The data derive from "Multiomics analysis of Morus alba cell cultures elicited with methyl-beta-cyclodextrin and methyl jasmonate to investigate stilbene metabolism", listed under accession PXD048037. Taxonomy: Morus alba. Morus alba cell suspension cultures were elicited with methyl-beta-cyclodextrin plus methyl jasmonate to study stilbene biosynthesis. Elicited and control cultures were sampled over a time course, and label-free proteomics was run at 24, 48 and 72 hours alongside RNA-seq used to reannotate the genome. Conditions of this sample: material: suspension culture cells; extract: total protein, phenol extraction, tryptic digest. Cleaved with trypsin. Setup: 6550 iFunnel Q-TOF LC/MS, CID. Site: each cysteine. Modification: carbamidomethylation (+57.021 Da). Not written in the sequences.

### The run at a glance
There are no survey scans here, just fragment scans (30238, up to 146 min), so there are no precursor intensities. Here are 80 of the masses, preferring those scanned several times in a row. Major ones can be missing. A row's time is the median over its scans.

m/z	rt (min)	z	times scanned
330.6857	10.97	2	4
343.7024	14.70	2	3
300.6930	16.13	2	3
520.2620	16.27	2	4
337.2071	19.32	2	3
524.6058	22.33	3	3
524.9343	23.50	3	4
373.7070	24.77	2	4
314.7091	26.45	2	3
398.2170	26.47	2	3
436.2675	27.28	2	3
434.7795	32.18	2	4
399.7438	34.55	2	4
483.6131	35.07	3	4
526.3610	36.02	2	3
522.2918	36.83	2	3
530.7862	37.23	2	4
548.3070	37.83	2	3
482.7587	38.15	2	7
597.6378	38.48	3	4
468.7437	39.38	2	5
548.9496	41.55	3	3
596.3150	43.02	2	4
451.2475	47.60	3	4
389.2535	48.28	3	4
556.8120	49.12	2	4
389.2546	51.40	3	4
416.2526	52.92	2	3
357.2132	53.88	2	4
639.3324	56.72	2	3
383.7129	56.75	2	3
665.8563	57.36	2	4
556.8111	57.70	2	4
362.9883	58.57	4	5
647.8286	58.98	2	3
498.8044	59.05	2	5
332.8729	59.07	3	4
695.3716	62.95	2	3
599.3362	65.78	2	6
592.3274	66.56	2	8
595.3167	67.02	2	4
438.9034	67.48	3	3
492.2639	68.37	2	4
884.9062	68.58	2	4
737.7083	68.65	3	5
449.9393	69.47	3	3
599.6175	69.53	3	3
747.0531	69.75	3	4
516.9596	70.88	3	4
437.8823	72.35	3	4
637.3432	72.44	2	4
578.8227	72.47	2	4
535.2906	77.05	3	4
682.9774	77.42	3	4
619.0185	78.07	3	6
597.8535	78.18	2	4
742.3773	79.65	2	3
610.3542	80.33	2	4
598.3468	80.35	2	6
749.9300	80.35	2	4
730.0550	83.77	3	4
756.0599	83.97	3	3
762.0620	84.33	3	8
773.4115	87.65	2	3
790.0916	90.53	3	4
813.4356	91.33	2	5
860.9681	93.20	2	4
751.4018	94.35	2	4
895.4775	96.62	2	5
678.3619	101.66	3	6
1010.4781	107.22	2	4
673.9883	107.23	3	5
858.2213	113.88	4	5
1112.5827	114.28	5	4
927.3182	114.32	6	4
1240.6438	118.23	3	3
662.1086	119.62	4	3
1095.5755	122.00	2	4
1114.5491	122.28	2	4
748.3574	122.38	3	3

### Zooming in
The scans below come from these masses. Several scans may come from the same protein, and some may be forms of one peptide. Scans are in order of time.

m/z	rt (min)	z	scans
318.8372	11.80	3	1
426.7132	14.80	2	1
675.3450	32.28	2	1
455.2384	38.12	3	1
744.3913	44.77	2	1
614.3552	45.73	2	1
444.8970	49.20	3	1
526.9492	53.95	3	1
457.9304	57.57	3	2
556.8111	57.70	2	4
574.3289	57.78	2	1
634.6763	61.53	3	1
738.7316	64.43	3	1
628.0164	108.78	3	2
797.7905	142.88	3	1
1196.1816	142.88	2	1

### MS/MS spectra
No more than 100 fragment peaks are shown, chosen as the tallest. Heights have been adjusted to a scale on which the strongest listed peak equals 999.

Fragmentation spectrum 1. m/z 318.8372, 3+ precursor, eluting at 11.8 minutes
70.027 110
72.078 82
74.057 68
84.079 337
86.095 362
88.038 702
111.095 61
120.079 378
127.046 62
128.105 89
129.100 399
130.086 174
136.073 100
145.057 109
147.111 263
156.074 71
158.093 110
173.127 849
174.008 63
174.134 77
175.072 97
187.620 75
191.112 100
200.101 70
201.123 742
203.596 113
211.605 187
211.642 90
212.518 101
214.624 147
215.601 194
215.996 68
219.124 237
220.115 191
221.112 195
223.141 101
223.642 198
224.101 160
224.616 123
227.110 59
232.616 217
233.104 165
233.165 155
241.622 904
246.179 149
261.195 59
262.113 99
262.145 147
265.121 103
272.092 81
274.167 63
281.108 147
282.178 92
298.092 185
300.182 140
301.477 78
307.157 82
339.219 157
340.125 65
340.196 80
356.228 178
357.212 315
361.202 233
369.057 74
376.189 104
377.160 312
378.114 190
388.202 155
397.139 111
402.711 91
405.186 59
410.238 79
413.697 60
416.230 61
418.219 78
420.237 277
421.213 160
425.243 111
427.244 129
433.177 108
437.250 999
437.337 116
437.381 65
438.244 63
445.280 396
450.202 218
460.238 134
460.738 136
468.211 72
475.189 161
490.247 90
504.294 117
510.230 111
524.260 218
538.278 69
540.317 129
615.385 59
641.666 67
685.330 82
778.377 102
Hits:
* DSHGIAQVK (0.98)
Annotated peaks: 88.038 -> a1, 129.100 -> y1-H2O, 445.280 -> y4, 86.095 -> L/I immonium, 357.212 -> y3-NH3, 420.237 -> y8++, 147.111 -> y1, 356.228 -> y3-H2O, 130.086 -> y1-NH3, 246.179 -> y2, 397.139 -> b4, 510.230 -> b5, 223.141 -> y4++, 175.072 -> a2, 72.078 -> V immonium, 340.125 -> b3, 615.385 -> y6

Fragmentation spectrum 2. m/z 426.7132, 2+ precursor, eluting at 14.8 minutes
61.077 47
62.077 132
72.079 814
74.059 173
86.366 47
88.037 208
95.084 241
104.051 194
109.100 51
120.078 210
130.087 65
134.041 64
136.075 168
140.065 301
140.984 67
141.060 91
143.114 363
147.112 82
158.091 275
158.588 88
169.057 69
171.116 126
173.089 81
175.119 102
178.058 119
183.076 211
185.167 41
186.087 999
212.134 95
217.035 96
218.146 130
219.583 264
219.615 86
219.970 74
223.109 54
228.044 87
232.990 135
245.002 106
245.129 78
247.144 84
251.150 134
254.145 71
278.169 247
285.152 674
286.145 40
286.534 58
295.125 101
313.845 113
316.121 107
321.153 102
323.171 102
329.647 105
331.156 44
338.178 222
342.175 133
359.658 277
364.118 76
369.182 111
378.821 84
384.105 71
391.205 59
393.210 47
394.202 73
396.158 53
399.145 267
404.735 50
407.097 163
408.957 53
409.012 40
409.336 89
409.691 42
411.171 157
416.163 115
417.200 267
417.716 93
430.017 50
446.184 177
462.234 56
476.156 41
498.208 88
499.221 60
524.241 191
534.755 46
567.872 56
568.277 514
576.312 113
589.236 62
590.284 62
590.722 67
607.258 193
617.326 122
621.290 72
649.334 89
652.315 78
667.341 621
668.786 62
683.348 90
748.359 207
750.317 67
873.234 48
Hits:
* NAVTEYR (0.85)
Annotated peaks: 186.087 -> b2, 72.079 -> V immonium, 285.152 -> b3, 667.341 -> y5, 568.277 -> y4, 158.091 -> a2, 338.178 -> y2, 74.059 -> T immonium, 136.075 -> Y immonium, 369.182 -> b4-NH3, 175.119 -> y1, 321.153 -> y2-NH3, 417.716 -> p-H2O++, 649.334 -> y5-H2O

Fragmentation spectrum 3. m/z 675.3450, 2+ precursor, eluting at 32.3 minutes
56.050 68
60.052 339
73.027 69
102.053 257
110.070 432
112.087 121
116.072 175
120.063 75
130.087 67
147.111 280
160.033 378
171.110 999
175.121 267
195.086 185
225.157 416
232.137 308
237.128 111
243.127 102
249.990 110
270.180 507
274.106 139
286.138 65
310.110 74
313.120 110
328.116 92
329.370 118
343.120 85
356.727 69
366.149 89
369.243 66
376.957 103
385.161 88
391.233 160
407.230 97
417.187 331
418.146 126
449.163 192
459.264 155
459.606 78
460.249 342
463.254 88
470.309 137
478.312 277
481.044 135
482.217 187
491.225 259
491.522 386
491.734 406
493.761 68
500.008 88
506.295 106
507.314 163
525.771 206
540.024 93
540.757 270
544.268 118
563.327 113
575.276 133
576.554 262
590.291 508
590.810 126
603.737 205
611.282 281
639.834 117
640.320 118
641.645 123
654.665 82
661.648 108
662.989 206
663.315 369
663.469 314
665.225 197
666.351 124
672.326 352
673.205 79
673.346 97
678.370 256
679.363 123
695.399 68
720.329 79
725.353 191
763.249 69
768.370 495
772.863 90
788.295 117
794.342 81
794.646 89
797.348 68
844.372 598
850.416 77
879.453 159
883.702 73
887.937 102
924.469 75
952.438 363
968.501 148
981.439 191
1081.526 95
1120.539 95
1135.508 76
Hits:
* AVVVHGDPDDLGR (0.99)
Annotated peaks: 171.110 -> b2, 844.372 -> y8, 590.291 -> y11++, 270.180 -> b3, 110.070 -> H immonium, 672.326 -> y6, 460.249 -> y4, 232.137 -> y2, 540.757 -> y10++, 175.121 -> y1, 491.225 -> y9++, 678.370 -> b7, 981.439 -> y9, 482.217 -> y9-H2O++, 575.276 -> y5, 666.351 -> p-H2O++, 112.087 -> R-NH3 immonium, 639.834 -> y12++, 563.327 -> b6, 328.116 -> DPD internal, 369.243 -> b4, 286.138 -> DLG internal

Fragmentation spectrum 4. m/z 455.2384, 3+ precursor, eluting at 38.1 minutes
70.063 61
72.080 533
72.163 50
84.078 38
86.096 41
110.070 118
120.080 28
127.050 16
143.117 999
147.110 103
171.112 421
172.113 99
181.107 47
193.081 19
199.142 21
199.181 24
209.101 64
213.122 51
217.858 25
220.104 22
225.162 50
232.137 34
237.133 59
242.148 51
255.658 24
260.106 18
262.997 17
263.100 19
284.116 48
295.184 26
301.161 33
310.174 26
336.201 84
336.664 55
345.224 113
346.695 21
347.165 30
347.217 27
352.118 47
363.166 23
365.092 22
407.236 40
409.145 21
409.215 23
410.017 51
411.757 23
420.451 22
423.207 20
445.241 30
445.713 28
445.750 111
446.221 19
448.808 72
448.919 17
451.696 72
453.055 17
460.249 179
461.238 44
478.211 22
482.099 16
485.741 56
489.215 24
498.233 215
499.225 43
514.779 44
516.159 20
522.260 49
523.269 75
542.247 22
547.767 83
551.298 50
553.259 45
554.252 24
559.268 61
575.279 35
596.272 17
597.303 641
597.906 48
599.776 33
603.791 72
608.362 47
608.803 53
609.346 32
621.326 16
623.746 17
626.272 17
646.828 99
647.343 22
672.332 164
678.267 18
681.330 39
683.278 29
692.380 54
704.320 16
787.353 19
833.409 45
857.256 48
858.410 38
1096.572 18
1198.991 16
Hits: no reliable match

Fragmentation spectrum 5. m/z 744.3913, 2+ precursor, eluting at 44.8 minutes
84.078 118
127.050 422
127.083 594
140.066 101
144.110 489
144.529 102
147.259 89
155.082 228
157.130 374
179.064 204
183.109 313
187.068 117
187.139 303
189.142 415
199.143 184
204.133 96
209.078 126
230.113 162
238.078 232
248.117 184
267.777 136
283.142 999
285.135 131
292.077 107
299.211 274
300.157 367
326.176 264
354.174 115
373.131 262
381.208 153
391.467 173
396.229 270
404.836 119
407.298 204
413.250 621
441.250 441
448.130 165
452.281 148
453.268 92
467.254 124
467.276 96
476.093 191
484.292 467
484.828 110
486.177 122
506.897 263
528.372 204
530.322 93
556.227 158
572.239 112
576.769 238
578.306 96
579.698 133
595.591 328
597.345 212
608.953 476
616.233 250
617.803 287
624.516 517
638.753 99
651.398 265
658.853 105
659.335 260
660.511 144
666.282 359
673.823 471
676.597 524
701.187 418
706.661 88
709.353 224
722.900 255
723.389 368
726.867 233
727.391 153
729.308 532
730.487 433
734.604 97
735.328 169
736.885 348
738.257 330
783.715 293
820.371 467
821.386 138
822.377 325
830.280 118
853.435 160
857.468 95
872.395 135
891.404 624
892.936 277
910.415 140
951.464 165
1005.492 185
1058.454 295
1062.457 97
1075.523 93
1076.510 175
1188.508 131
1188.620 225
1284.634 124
Hits: unassigned

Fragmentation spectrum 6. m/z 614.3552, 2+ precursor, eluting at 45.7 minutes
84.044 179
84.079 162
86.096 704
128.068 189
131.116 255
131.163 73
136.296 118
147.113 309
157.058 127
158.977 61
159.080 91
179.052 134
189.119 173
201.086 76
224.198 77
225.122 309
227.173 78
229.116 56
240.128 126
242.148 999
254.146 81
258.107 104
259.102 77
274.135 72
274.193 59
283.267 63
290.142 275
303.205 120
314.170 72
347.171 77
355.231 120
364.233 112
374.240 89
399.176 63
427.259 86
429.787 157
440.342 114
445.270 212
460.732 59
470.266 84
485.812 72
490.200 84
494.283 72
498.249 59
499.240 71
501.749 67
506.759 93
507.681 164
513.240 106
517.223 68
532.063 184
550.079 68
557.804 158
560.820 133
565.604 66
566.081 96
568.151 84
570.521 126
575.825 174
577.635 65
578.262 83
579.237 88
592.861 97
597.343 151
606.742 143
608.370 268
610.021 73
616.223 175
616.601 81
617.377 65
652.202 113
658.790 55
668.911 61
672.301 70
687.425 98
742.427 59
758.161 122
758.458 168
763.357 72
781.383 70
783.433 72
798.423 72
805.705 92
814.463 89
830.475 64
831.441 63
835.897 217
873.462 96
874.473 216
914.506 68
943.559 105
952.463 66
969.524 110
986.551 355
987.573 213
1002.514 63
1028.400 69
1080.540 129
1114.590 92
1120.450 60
Hits:
* IQIDAAK(carb)AAGVK (0.90)
Annotated peaks: 242.148 -> b2, 86.096 -> L/I immonium, 986.551 -> y10, 147.113 -> y1, 225.122 -> b2-NH3, 445.270 -> y5, 84.044 -> Q-NH3 immonium, 758.458 -> y8, 557.804 -> y11++, 303.205 -> y3, 355.231 -> b3, 969.524 -> y10-NH3, 258.107 -> DAA internal, 687.425 -> y7, 873.462 -> y9, 374.240 -> y4, 470.266 -> b4, 783.433 -> b7

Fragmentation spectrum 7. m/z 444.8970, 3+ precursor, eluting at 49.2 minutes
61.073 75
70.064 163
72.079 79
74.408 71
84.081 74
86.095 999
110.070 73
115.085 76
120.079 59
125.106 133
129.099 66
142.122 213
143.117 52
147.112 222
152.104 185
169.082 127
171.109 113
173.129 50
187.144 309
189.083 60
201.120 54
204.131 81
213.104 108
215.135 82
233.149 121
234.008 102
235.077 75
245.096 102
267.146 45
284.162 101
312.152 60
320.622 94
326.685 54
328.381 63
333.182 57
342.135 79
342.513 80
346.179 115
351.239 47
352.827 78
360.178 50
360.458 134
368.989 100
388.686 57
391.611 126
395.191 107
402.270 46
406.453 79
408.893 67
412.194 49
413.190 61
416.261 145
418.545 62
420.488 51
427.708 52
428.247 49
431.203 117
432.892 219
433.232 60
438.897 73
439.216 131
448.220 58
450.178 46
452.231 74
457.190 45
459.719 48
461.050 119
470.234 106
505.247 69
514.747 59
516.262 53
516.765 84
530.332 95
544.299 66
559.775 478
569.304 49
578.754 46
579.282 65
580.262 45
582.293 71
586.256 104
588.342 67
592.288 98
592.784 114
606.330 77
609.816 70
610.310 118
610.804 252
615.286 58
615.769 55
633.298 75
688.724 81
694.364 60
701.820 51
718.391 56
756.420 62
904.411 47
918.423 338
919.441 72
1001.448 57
Hits:
* LTSLGDLYHEGK (0.99)
Annotated peaks: 86.095 -> L/I immonium, 559.775 -> y10++, 918.423 -> y8, 187.144 -> a2, 147.112 -> y1, 439.216 -> p-NH3+++, 610.310 -> y11++, 431.203 -> y7++, 470.234 -> y4, 284.162 -> b3-H2O, 215.135 -> b2, 204.131 -> y2, 633.298 -> y5, 84.081 -> K-NH3 immonium, 452.231 -> y4-H2O, 110.070 -> H immonium, 438.897 -> p-H2O+++, 615.286 -> y5-H2O, 333.182 -> y3, 516.262 -> y9++, 459.719 -> y8++

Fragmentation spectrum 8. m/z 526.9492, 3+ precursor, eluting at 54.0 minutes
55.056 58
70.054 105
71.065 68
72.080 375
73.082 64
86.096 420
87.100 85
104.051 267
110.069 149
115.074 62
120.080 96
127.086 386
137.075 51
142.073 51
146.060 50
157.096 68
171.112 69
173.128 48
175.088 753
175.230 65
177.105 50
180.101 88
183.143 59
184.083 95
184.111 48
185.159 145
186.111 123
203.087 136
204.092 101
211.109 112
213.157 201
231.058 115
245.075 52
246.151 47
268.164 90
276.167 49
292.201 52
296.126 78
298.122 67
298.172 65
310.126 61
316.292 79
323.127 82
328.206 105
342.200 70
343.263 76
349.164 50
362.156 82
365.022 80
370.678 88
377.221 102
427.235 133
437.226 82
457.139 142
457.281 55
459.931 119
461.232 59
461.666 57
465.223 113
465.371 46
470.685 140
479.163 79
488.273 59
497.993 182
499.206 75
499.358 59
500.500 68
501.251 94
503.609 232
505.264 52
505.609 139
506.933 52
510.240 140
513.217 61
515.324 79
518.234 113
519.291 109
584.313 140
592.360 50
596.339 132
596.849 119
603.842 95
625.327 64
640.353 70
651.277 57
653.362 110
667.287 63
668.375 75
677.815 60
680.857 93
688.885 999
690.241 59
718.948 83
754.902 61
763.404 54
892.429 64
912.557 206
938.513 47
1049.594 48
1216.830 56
Hits:
* AMANAAHPALILETR (0.90)
Annotated peaks: 688.885 -> y13++, 175.088 -> a2, 86.096 -> L/I immonium, 104.051 -> M immonium, 912.557 -> y8, 110.069 -> H immonium, 203.087 -> b2, 596.339 -> y11++, 653.362 -> y12++, 87.100 -> L/I immonium isotope, 667.287 -> b7, 513.217 -> b6-NH3, 276.167 -> y2, 1049.594 -> y9

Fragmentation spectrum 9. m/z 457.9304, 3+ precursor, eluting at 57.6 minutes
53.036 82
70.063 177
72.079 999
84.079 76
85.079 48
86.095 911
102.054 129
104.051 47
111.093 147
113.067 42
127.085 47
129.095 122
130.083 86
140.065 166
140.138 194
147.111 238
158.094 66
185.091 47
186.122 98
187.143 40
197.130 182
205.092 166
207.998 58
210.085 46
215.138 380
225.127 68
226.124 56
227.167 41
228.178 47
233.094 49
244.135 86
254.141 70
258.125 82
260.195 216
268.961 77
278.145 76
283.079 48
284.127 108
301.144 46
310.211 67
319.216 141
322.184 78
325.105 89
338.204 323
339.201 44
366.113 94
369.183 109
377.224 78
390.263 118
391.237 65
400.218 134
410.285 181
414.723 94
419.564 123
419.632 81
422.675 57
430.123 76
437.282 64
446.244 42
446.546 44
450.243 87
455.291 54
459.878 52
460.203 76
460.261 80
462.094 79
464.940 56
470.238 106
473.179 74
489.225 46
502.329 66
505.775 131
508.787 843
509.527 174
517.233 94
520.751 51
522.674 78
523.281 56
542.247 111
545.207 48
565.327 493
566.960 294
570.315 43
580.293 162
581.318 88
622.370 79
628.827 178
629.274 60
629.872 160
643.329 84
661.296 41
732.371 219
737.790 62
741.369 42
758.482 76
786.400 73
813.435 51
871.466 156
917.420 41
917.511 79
Hits:
* ELLVGKDDELLK (0.99)
Annotated peaks: 72.079 -> V immonium, 86.095 -> L/I immonium, 508.787 -> y9++, 565.327 -> y10++, 215.138 -> a2, 338.204 -> b3-H2O, 147.111 -> y1, 732.371 -> y6, 260.195 -> y2, 400.218 -> VGKD internal, 102.054 -> a1, 186.122 -> GK internal, 450.243 -> y8-H2O++, 917.511 -> y8, 377.224 -> y10+++, 84.079 -> K-NH3 immonium, 225.127 -> b2-H2O, 502.329 -> y4, 437.282 -> b4-H2O, 455.291 -> b4, 187.143 -> y3++

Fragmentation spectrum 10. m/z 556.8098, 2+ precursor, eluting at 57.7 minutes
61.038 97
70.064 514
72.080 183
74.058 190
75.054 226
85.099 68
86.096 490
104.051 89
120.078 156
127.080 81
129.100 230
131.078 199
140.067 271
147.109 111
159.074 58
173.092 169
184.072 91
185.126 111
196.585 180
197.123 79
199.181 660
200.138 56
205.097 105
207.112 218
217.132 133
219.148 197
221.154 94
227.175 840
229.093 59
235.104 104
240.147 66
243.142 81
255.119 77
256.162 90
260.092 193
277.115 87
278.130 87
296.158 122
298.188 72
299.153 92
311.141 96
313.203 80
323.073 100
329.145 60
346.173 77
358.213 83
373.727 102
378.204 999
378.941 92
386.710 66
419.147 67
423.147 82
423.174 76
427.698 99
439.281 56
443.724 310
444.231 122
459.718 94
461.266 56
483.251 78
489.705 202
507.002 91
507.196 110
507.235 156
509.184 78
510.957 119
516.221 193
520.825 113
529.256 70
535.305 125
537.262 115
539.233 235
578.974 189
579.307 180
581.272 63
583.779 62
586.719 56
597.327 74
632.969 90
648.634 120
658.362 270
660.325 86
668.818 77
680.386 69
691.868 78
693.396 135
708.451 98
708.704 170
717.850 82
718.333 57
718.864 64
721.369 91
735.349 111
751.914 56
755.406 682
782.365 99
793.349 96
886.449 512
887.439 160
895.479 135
Hits:
* IIMPPSALDR (0.90)
Annotated peaks: 378.204 -> y7++, 227.175 -> b2, 755.406 -> y7, 199.181 -> a2, 70.064 -> P immonium, 886.449 -> y8, 86.096 -> L/I immonium, 443.724 -> y8++, 658.362 -> y6, 104.051 -> M immonium, 358.213 -> b3

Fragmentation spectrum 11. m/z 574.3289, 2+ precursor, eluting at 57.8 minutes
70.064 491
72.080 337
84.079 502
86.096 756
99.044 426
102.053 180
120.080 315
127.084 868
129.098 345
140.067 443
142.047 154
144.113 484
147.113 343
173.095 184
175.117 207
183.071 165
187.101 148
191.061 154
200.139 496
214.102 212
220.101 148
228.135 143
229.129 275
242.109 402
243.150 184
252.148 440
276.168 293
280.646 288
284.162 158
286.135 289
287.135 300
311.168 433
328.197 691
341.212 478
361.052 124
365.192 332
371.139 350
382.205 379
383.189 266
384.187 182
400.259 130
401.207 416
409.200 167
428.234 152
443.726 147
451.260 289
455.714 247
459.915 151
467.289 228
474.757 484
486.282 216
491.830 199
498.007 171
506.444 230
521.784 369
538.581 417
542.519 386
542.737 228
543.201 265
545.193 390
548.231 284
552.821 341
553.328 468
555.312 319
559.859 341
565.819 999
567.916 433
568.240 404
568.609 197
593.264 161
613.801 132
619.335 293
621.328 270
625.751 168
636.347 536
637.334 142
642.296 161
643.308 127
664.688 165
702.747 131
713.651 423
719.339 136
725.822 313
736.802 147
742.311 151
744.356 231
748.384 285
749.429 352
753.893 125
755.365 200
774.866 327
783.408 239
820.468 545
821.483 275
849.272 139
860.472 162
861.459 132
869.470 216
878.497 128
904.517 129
Hits:
* K(carb)GVAINFVTR (0.90)
Annotated peaks: 565.819 -> p-NH3++, 86.096 -> L/I immonium, 328.197 -> b3, 820.468 -> y7, 636.347 -> y5, 144.113 -> a1, 311.168 -> b3-NH3, 382.205 -> b4-NH3, 749.429 -> y6, 72.080 -> V immonium, 120.080 -> F immonium, 276.168 -> y2, 229.129 -> b2, 175.117 -> y1, 228.135 -> GVA internal

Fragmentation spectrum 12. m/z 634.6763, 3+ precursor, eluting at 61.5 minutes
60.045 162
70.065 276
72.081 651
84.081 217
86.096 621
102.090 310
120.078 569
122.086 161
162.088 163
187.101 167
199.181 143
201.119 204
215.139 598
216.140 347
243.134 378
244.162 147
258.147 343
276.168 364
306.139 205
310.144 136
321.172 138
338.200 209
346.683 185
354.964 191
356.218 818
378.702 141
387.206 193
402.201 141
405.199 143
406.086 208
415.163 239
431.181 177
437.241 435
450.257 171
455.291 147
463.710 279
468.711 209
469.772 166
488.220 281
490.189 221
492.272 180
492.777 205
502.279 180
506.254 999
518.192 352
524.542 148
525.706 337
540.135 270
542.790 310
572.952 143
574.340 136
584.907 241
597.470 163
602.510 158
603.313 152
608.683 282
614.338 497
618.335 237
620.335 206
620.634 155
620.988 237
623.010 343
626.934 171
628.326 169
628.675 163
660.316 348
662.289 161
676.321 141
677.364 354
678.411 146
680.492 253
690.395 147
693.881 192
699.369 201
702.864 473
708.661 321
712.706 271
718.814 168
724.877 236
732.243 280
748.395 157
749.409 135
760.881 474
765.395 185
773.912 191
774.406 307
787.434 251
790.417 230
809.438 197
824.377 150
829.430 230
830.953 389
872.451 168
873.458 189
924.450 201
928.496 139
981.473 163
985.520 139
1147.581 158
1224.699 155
Compared with scan 9, this peptide measures about 530.24 Da heavier. Recurring here: scan 9's b4. Moved by the same mass, divided by the ion's charge: that scan's y1 to 677.364 (y5 here), y9++ to 773.912 (y13++ here).
Hits:
* ELLVGKDDELLK(carb)TETR (0.90)
Annotated peaks: 506.254 -> y4, 356.218 -> b3, 72.081 -> V immonium, 86.096 -> L/I immonium, 215.139 -> a2, 243.134 -> b2, 276.168 -> y2, 677.364 -> y5, 774.406 -> y13++ isotope, 84.081 -> K-NH3 immonium, 387.206 -> y3-H2O, 773.912 -> y13++, 765.395 -> y13-NH3++, 981.473 -> b9-H2O, 628.675 -> p-H2O+++, 1147.581 -> y9, 455.291 -> b4, 402.201 -> K(carb)TE internal, 749.409 -> b13++

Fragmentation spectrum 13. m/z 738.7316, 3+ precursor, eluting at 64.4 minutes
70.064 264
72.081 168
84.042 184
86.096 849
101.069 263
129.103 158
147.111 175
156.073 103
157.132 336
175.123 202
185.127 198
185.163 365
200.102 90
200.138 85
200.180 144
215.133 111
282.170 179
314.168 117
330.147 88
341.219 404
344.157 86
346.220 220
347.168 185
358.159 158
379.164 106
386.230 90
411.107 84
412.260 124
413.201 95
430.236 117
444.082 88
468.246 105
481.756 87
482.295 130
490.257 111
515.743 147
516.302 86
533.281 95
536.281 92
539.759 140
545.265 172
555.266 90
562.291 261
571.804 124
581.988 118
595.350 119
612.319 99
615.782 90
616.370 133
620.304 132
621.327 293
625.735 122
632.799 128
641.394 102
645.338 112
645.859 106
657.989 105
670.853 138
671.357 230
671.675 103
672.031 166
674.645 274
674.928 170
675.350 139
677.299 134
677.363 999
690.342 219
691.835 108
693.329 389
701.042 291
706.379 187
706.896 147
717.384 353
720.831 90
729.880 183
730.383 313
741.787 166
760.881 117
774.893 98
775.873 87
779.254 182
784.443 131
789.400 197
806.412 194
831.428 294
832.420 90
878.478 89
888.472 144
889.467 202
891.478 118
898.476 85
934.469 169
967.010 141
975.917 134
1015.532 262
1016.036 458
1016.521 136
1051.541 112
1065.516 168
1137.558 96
Hits:
* IAPGTLLGTTHTYVVASGAQEK (0.90)
Annotated peaks: 86.096 -> L/I immonium, 1016.036 -> y20++ isotope, 157.132 -> a2, 831.428 -> y16++, 70.064 -> P immonium, 1015.532 -> y20++, 690.342 -> y7, 185.127 -> b2, 789.400 -> y8, 147.111 -> y1, 72.081 -> V immonium, 129.103 -> y1-H2O, 888.472 -> y9, 967.010 -> y19++, 482.295 -> PGTLL internal, 645.338 -> y12++, 1051.541 -> y10, 774.893 -> y15++, 344.157 -> SGAQ internal

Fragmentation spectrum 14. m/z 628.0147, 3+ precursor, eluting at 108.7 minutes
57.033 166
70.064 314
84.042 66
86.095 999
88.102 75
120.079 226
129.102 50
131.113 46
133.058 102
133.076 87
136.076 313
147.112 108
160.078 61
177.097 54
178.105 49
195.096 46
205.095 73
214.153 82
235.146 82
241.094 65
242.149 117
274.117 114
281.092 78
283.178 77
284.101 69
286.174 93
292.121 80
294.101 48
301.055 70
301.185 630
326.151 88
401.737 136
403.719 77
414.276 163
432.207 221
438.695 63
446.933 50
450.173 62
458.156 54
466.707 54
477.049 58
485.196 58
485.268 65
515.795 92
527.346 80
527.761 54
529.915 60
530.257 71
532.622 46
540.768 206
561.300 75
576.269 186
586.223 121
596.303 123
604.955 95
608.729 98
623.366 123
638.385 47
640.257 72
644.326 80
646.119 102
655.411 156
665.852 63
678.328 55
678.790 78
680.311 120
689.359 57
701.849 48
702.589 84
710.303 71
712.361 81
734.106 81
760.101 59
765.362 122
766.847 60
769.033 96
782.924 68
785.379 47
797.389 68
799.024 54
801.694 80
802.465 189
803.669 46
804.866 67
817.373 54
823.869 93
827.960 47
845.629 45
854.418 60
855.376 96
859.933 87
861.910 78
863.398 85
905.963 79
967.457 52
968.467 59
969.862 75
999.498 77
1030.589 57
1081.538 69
Hits:
* GFKDQIYDIFQLLPGK (0.90)
Annotated peaks: 86.095 -> L/I immonium, 301.185 -> y3, 70.064 -> P immonium, 136.076 -> Y immonium, 120.079 -> F immonium, 540.768 -> b9++, 802.465 -> y7, 576.269 -> b5, 414.276 -> y4, 655.411 -> y6, 401.737 -> y7++, 147.112 -> y1, 515.795 -> y9++, 859.933 -> b15-NH3++, 527.346 -> y5, 205.095 -> b2, 485.268 -> KDQI internal, 968.467 -> b8 isotope, 1030.589 -> y9, 689.359 -> b6, 678.328 -> b11++, 967.457 -> b8, 129.102 -> y1-H2O, 638.385 -> y6-NH3

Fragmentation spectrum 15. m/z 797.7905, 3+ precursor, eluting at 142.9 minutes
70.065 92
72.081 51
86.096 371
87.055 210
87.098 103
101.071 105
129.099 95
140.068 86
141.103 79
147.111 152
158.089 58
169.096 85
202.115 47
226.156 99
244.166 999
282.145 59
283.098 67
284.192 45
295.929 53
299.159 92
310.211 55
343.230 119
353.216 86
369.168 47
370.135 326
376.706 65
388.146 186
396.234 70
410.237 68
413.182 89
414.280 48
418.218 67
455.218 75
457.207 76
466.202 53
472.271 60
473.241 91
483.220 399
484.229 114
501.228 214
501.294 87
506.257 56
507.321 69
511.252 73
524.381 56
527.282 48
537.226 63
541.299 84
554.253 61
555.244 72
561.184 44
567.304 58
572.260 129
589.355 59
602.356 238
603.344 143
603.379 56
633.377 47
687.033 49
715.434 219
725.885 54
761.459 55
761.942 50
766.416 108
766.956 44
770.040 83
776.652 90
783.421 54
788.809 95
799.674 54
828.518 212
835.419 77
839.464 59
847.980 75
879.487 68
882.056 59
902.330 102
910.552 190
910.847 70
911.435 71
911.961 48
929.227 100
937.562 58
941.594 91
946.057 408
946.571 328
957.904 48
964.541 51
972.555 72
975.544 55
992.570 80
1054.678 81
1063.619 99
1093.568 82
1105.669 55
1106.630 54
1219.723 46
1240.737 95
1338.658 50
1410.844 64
Hits:
* DANSIAPAIQGIDALIILTSAVPK (0.99)
Annotated peaks: 244.166 -> y2, 946.057 -> y19++, 483.220 -> b5-H2O, 86.096 -> L/I immonium, 370.135 -> b4-H2O, 602.356 -> y6, 715.434 -> y7, 501.228 -> b5, 828.518 -> y8, 87.055 -> N immonium, 910.552 -> y18++, 388.146 -> b4, 147.111 -> y1, 572.260 -> b6, 343.230 -> y3, 101.071 -> Q immonium, 1240.737 -> y12, 70.065 -> P immonium, 941.594 -> y9, 501.294 -> y5, 353.216 -> IAPA internal, 169.096 -> AP internal, 1054.678 -> y10, 835.419 -> b9-H2O, 555.244 -> b6-NH3, 410.237 -> PAIQ internal, 283.098 -> b3-H2O, 1410.844 -> y14, 554.253 -> b6-H2O, 937.562 -> y19-NH3++, 761.459 -> y15-NH3++, 72.081 -> V immonium

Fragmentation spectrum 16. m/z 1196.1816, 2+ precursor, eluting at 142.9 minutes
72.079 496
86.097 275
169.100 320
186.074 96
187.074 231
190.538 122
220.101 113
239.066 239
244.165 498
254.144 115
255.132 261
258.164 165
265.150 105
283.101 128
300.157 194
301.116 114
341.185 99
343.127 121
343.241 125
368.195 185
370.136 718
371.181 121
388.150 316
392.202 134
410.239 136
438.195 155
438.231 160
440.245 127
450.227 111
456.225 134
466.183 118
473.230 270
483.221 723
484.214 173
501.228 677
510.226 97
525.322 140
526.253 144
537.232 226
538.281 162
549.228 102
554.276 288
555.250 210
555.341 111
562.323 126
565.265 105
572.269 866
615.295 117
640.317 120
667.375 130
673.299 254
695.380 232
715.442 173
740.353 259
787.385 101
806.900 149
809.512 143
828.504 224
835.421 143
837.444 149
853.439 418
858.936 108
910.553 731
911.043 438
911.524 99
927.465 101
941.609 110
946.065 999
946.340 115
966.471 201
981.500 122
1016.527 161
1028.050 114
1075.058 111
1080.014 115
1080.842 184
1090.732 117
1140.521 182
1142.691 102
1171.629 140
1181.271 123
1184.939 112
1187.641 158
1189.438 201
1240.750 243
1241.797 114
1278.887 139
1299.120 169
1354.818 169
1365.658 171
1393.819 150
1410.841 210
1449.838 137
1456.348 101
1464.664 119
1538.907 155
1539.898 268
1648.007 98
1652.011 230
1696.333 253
The same neutral mass as scan 15, at another charge and at about the same time. The peaks in common include that scan's y2, y7, y8, y9, y12, y14, y18++ and y19++.
Hits:
* DANSIAPAIQGIDALIILTSAVPK (0.99)
Annotated peaks: 946.065 -> y19++, 572.269 -> b6, 910.553 -> y18++, 483.221 -> b5-H2O, 370.136 -> b4-H2O, 501.228 -> b5, 244.165 -> y2, 72.079 -> V immonium, 853.439 -> b9, 388.150 -> b4, 86.097 -> L/I immonium, 1539.898 -> y15 isotope, 740.353 -> b8, 1240.750 -> y12, 187.074 -> b2, 1652.011 -> y16, 828.504 -> y8, 555.250 -> b6-NH3, 1410.841 -> y14, 300.157 -> IDA internal, 715.442 -> y7, 1538.907 -> y15, 1393.819 -> y14-NH3, 835.421 -> b9-H2O, 410.239 -> PAIQ internal, 283.101 -> b3-H2O, 981.500 -> b10, 301.116 -> b3, 941.609 -> y9

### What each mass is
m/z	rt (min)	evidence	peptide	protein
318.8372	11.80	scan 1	DSHGIAQVK	40S ribosomal protein S13 (W9RRR7)
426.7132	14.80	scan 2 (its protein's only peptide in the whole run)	NAVTEYR	26S protease regulatory subunit S10B-B-like protein (W9SC07) (rests on one peptide)
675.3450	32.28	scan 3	AVVVHGDPDDLGR	superoxide dismutase (W9RSS6)
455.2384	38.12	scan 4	no label	-
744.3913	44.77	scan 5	no label	-
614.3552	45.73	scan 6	IQIDAAK(carb)AAGVK	NAD(P)-binding domain-containing protein (W9SIH0)
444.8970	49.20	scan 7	LTSLGDLYHEGK	Splicing factor 3B subunit 2 (W9RNM3)
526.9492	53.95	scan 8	AMANAAHPALILETR	nicotinate-nucleotide diphosphorylase (carboxylating) (W9SGV4)
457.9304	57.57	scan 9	ELLVGKDDELLK	NAD(P)-binding domain-containing protein (W9SIH0)
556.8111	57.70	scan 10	IIMPPSALDR	a variant or close relative of Ubiquitin fusion degradation protein 1-like protein (W9QMV4)
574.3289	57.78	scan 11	K(carb)GVAINFVTR	RNA helicase (W9QZE3)
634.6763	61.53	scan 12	ELLVGKDDELLK(carb)TETR	NAD(P)-binding domain-containing protein (W9SIH0)
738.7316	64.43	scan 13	IAPGTLLGTTHTYVVASGAQEK	Splicing factor 3B subunit 2 (W9RNM3)
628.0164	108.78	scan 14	GFKDQIYDIFQLLPGK	a variant or close relative of RNA helicase (W9QZE3)
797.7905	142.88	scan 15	DANSIAPAIQGIDALIILTSAVPK	NAD(P)-binding domain-containing protein (W9SIH0)
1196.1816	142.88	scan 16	DANSIAPAIQGIDALIILTSAVPK	NAD(P)-binding domain-containing protein (W9SIH0)

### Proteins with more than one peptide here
- Scans 6, 9, 12, 15 and 16: 4 peptides of NAD(P)-binding domain-containing protein (L484_021269, W9SIH0, Morus notabilis). These scans cover residues 129-152, 185-196 and 256-271 of its 323 residues.
- Scans 7 and 13: 2 peptides of Splicing factor 3B subunit 2 (L484_012118, W9RNM3, Morus notabilis). These scans cover residues 287-298 and 479-500 of its 582 residues.
- Scans 11 and 14: 2 peptides of RNA helicase (L484_013471, W9QZE3, Morus notabilis) or of its close relatives.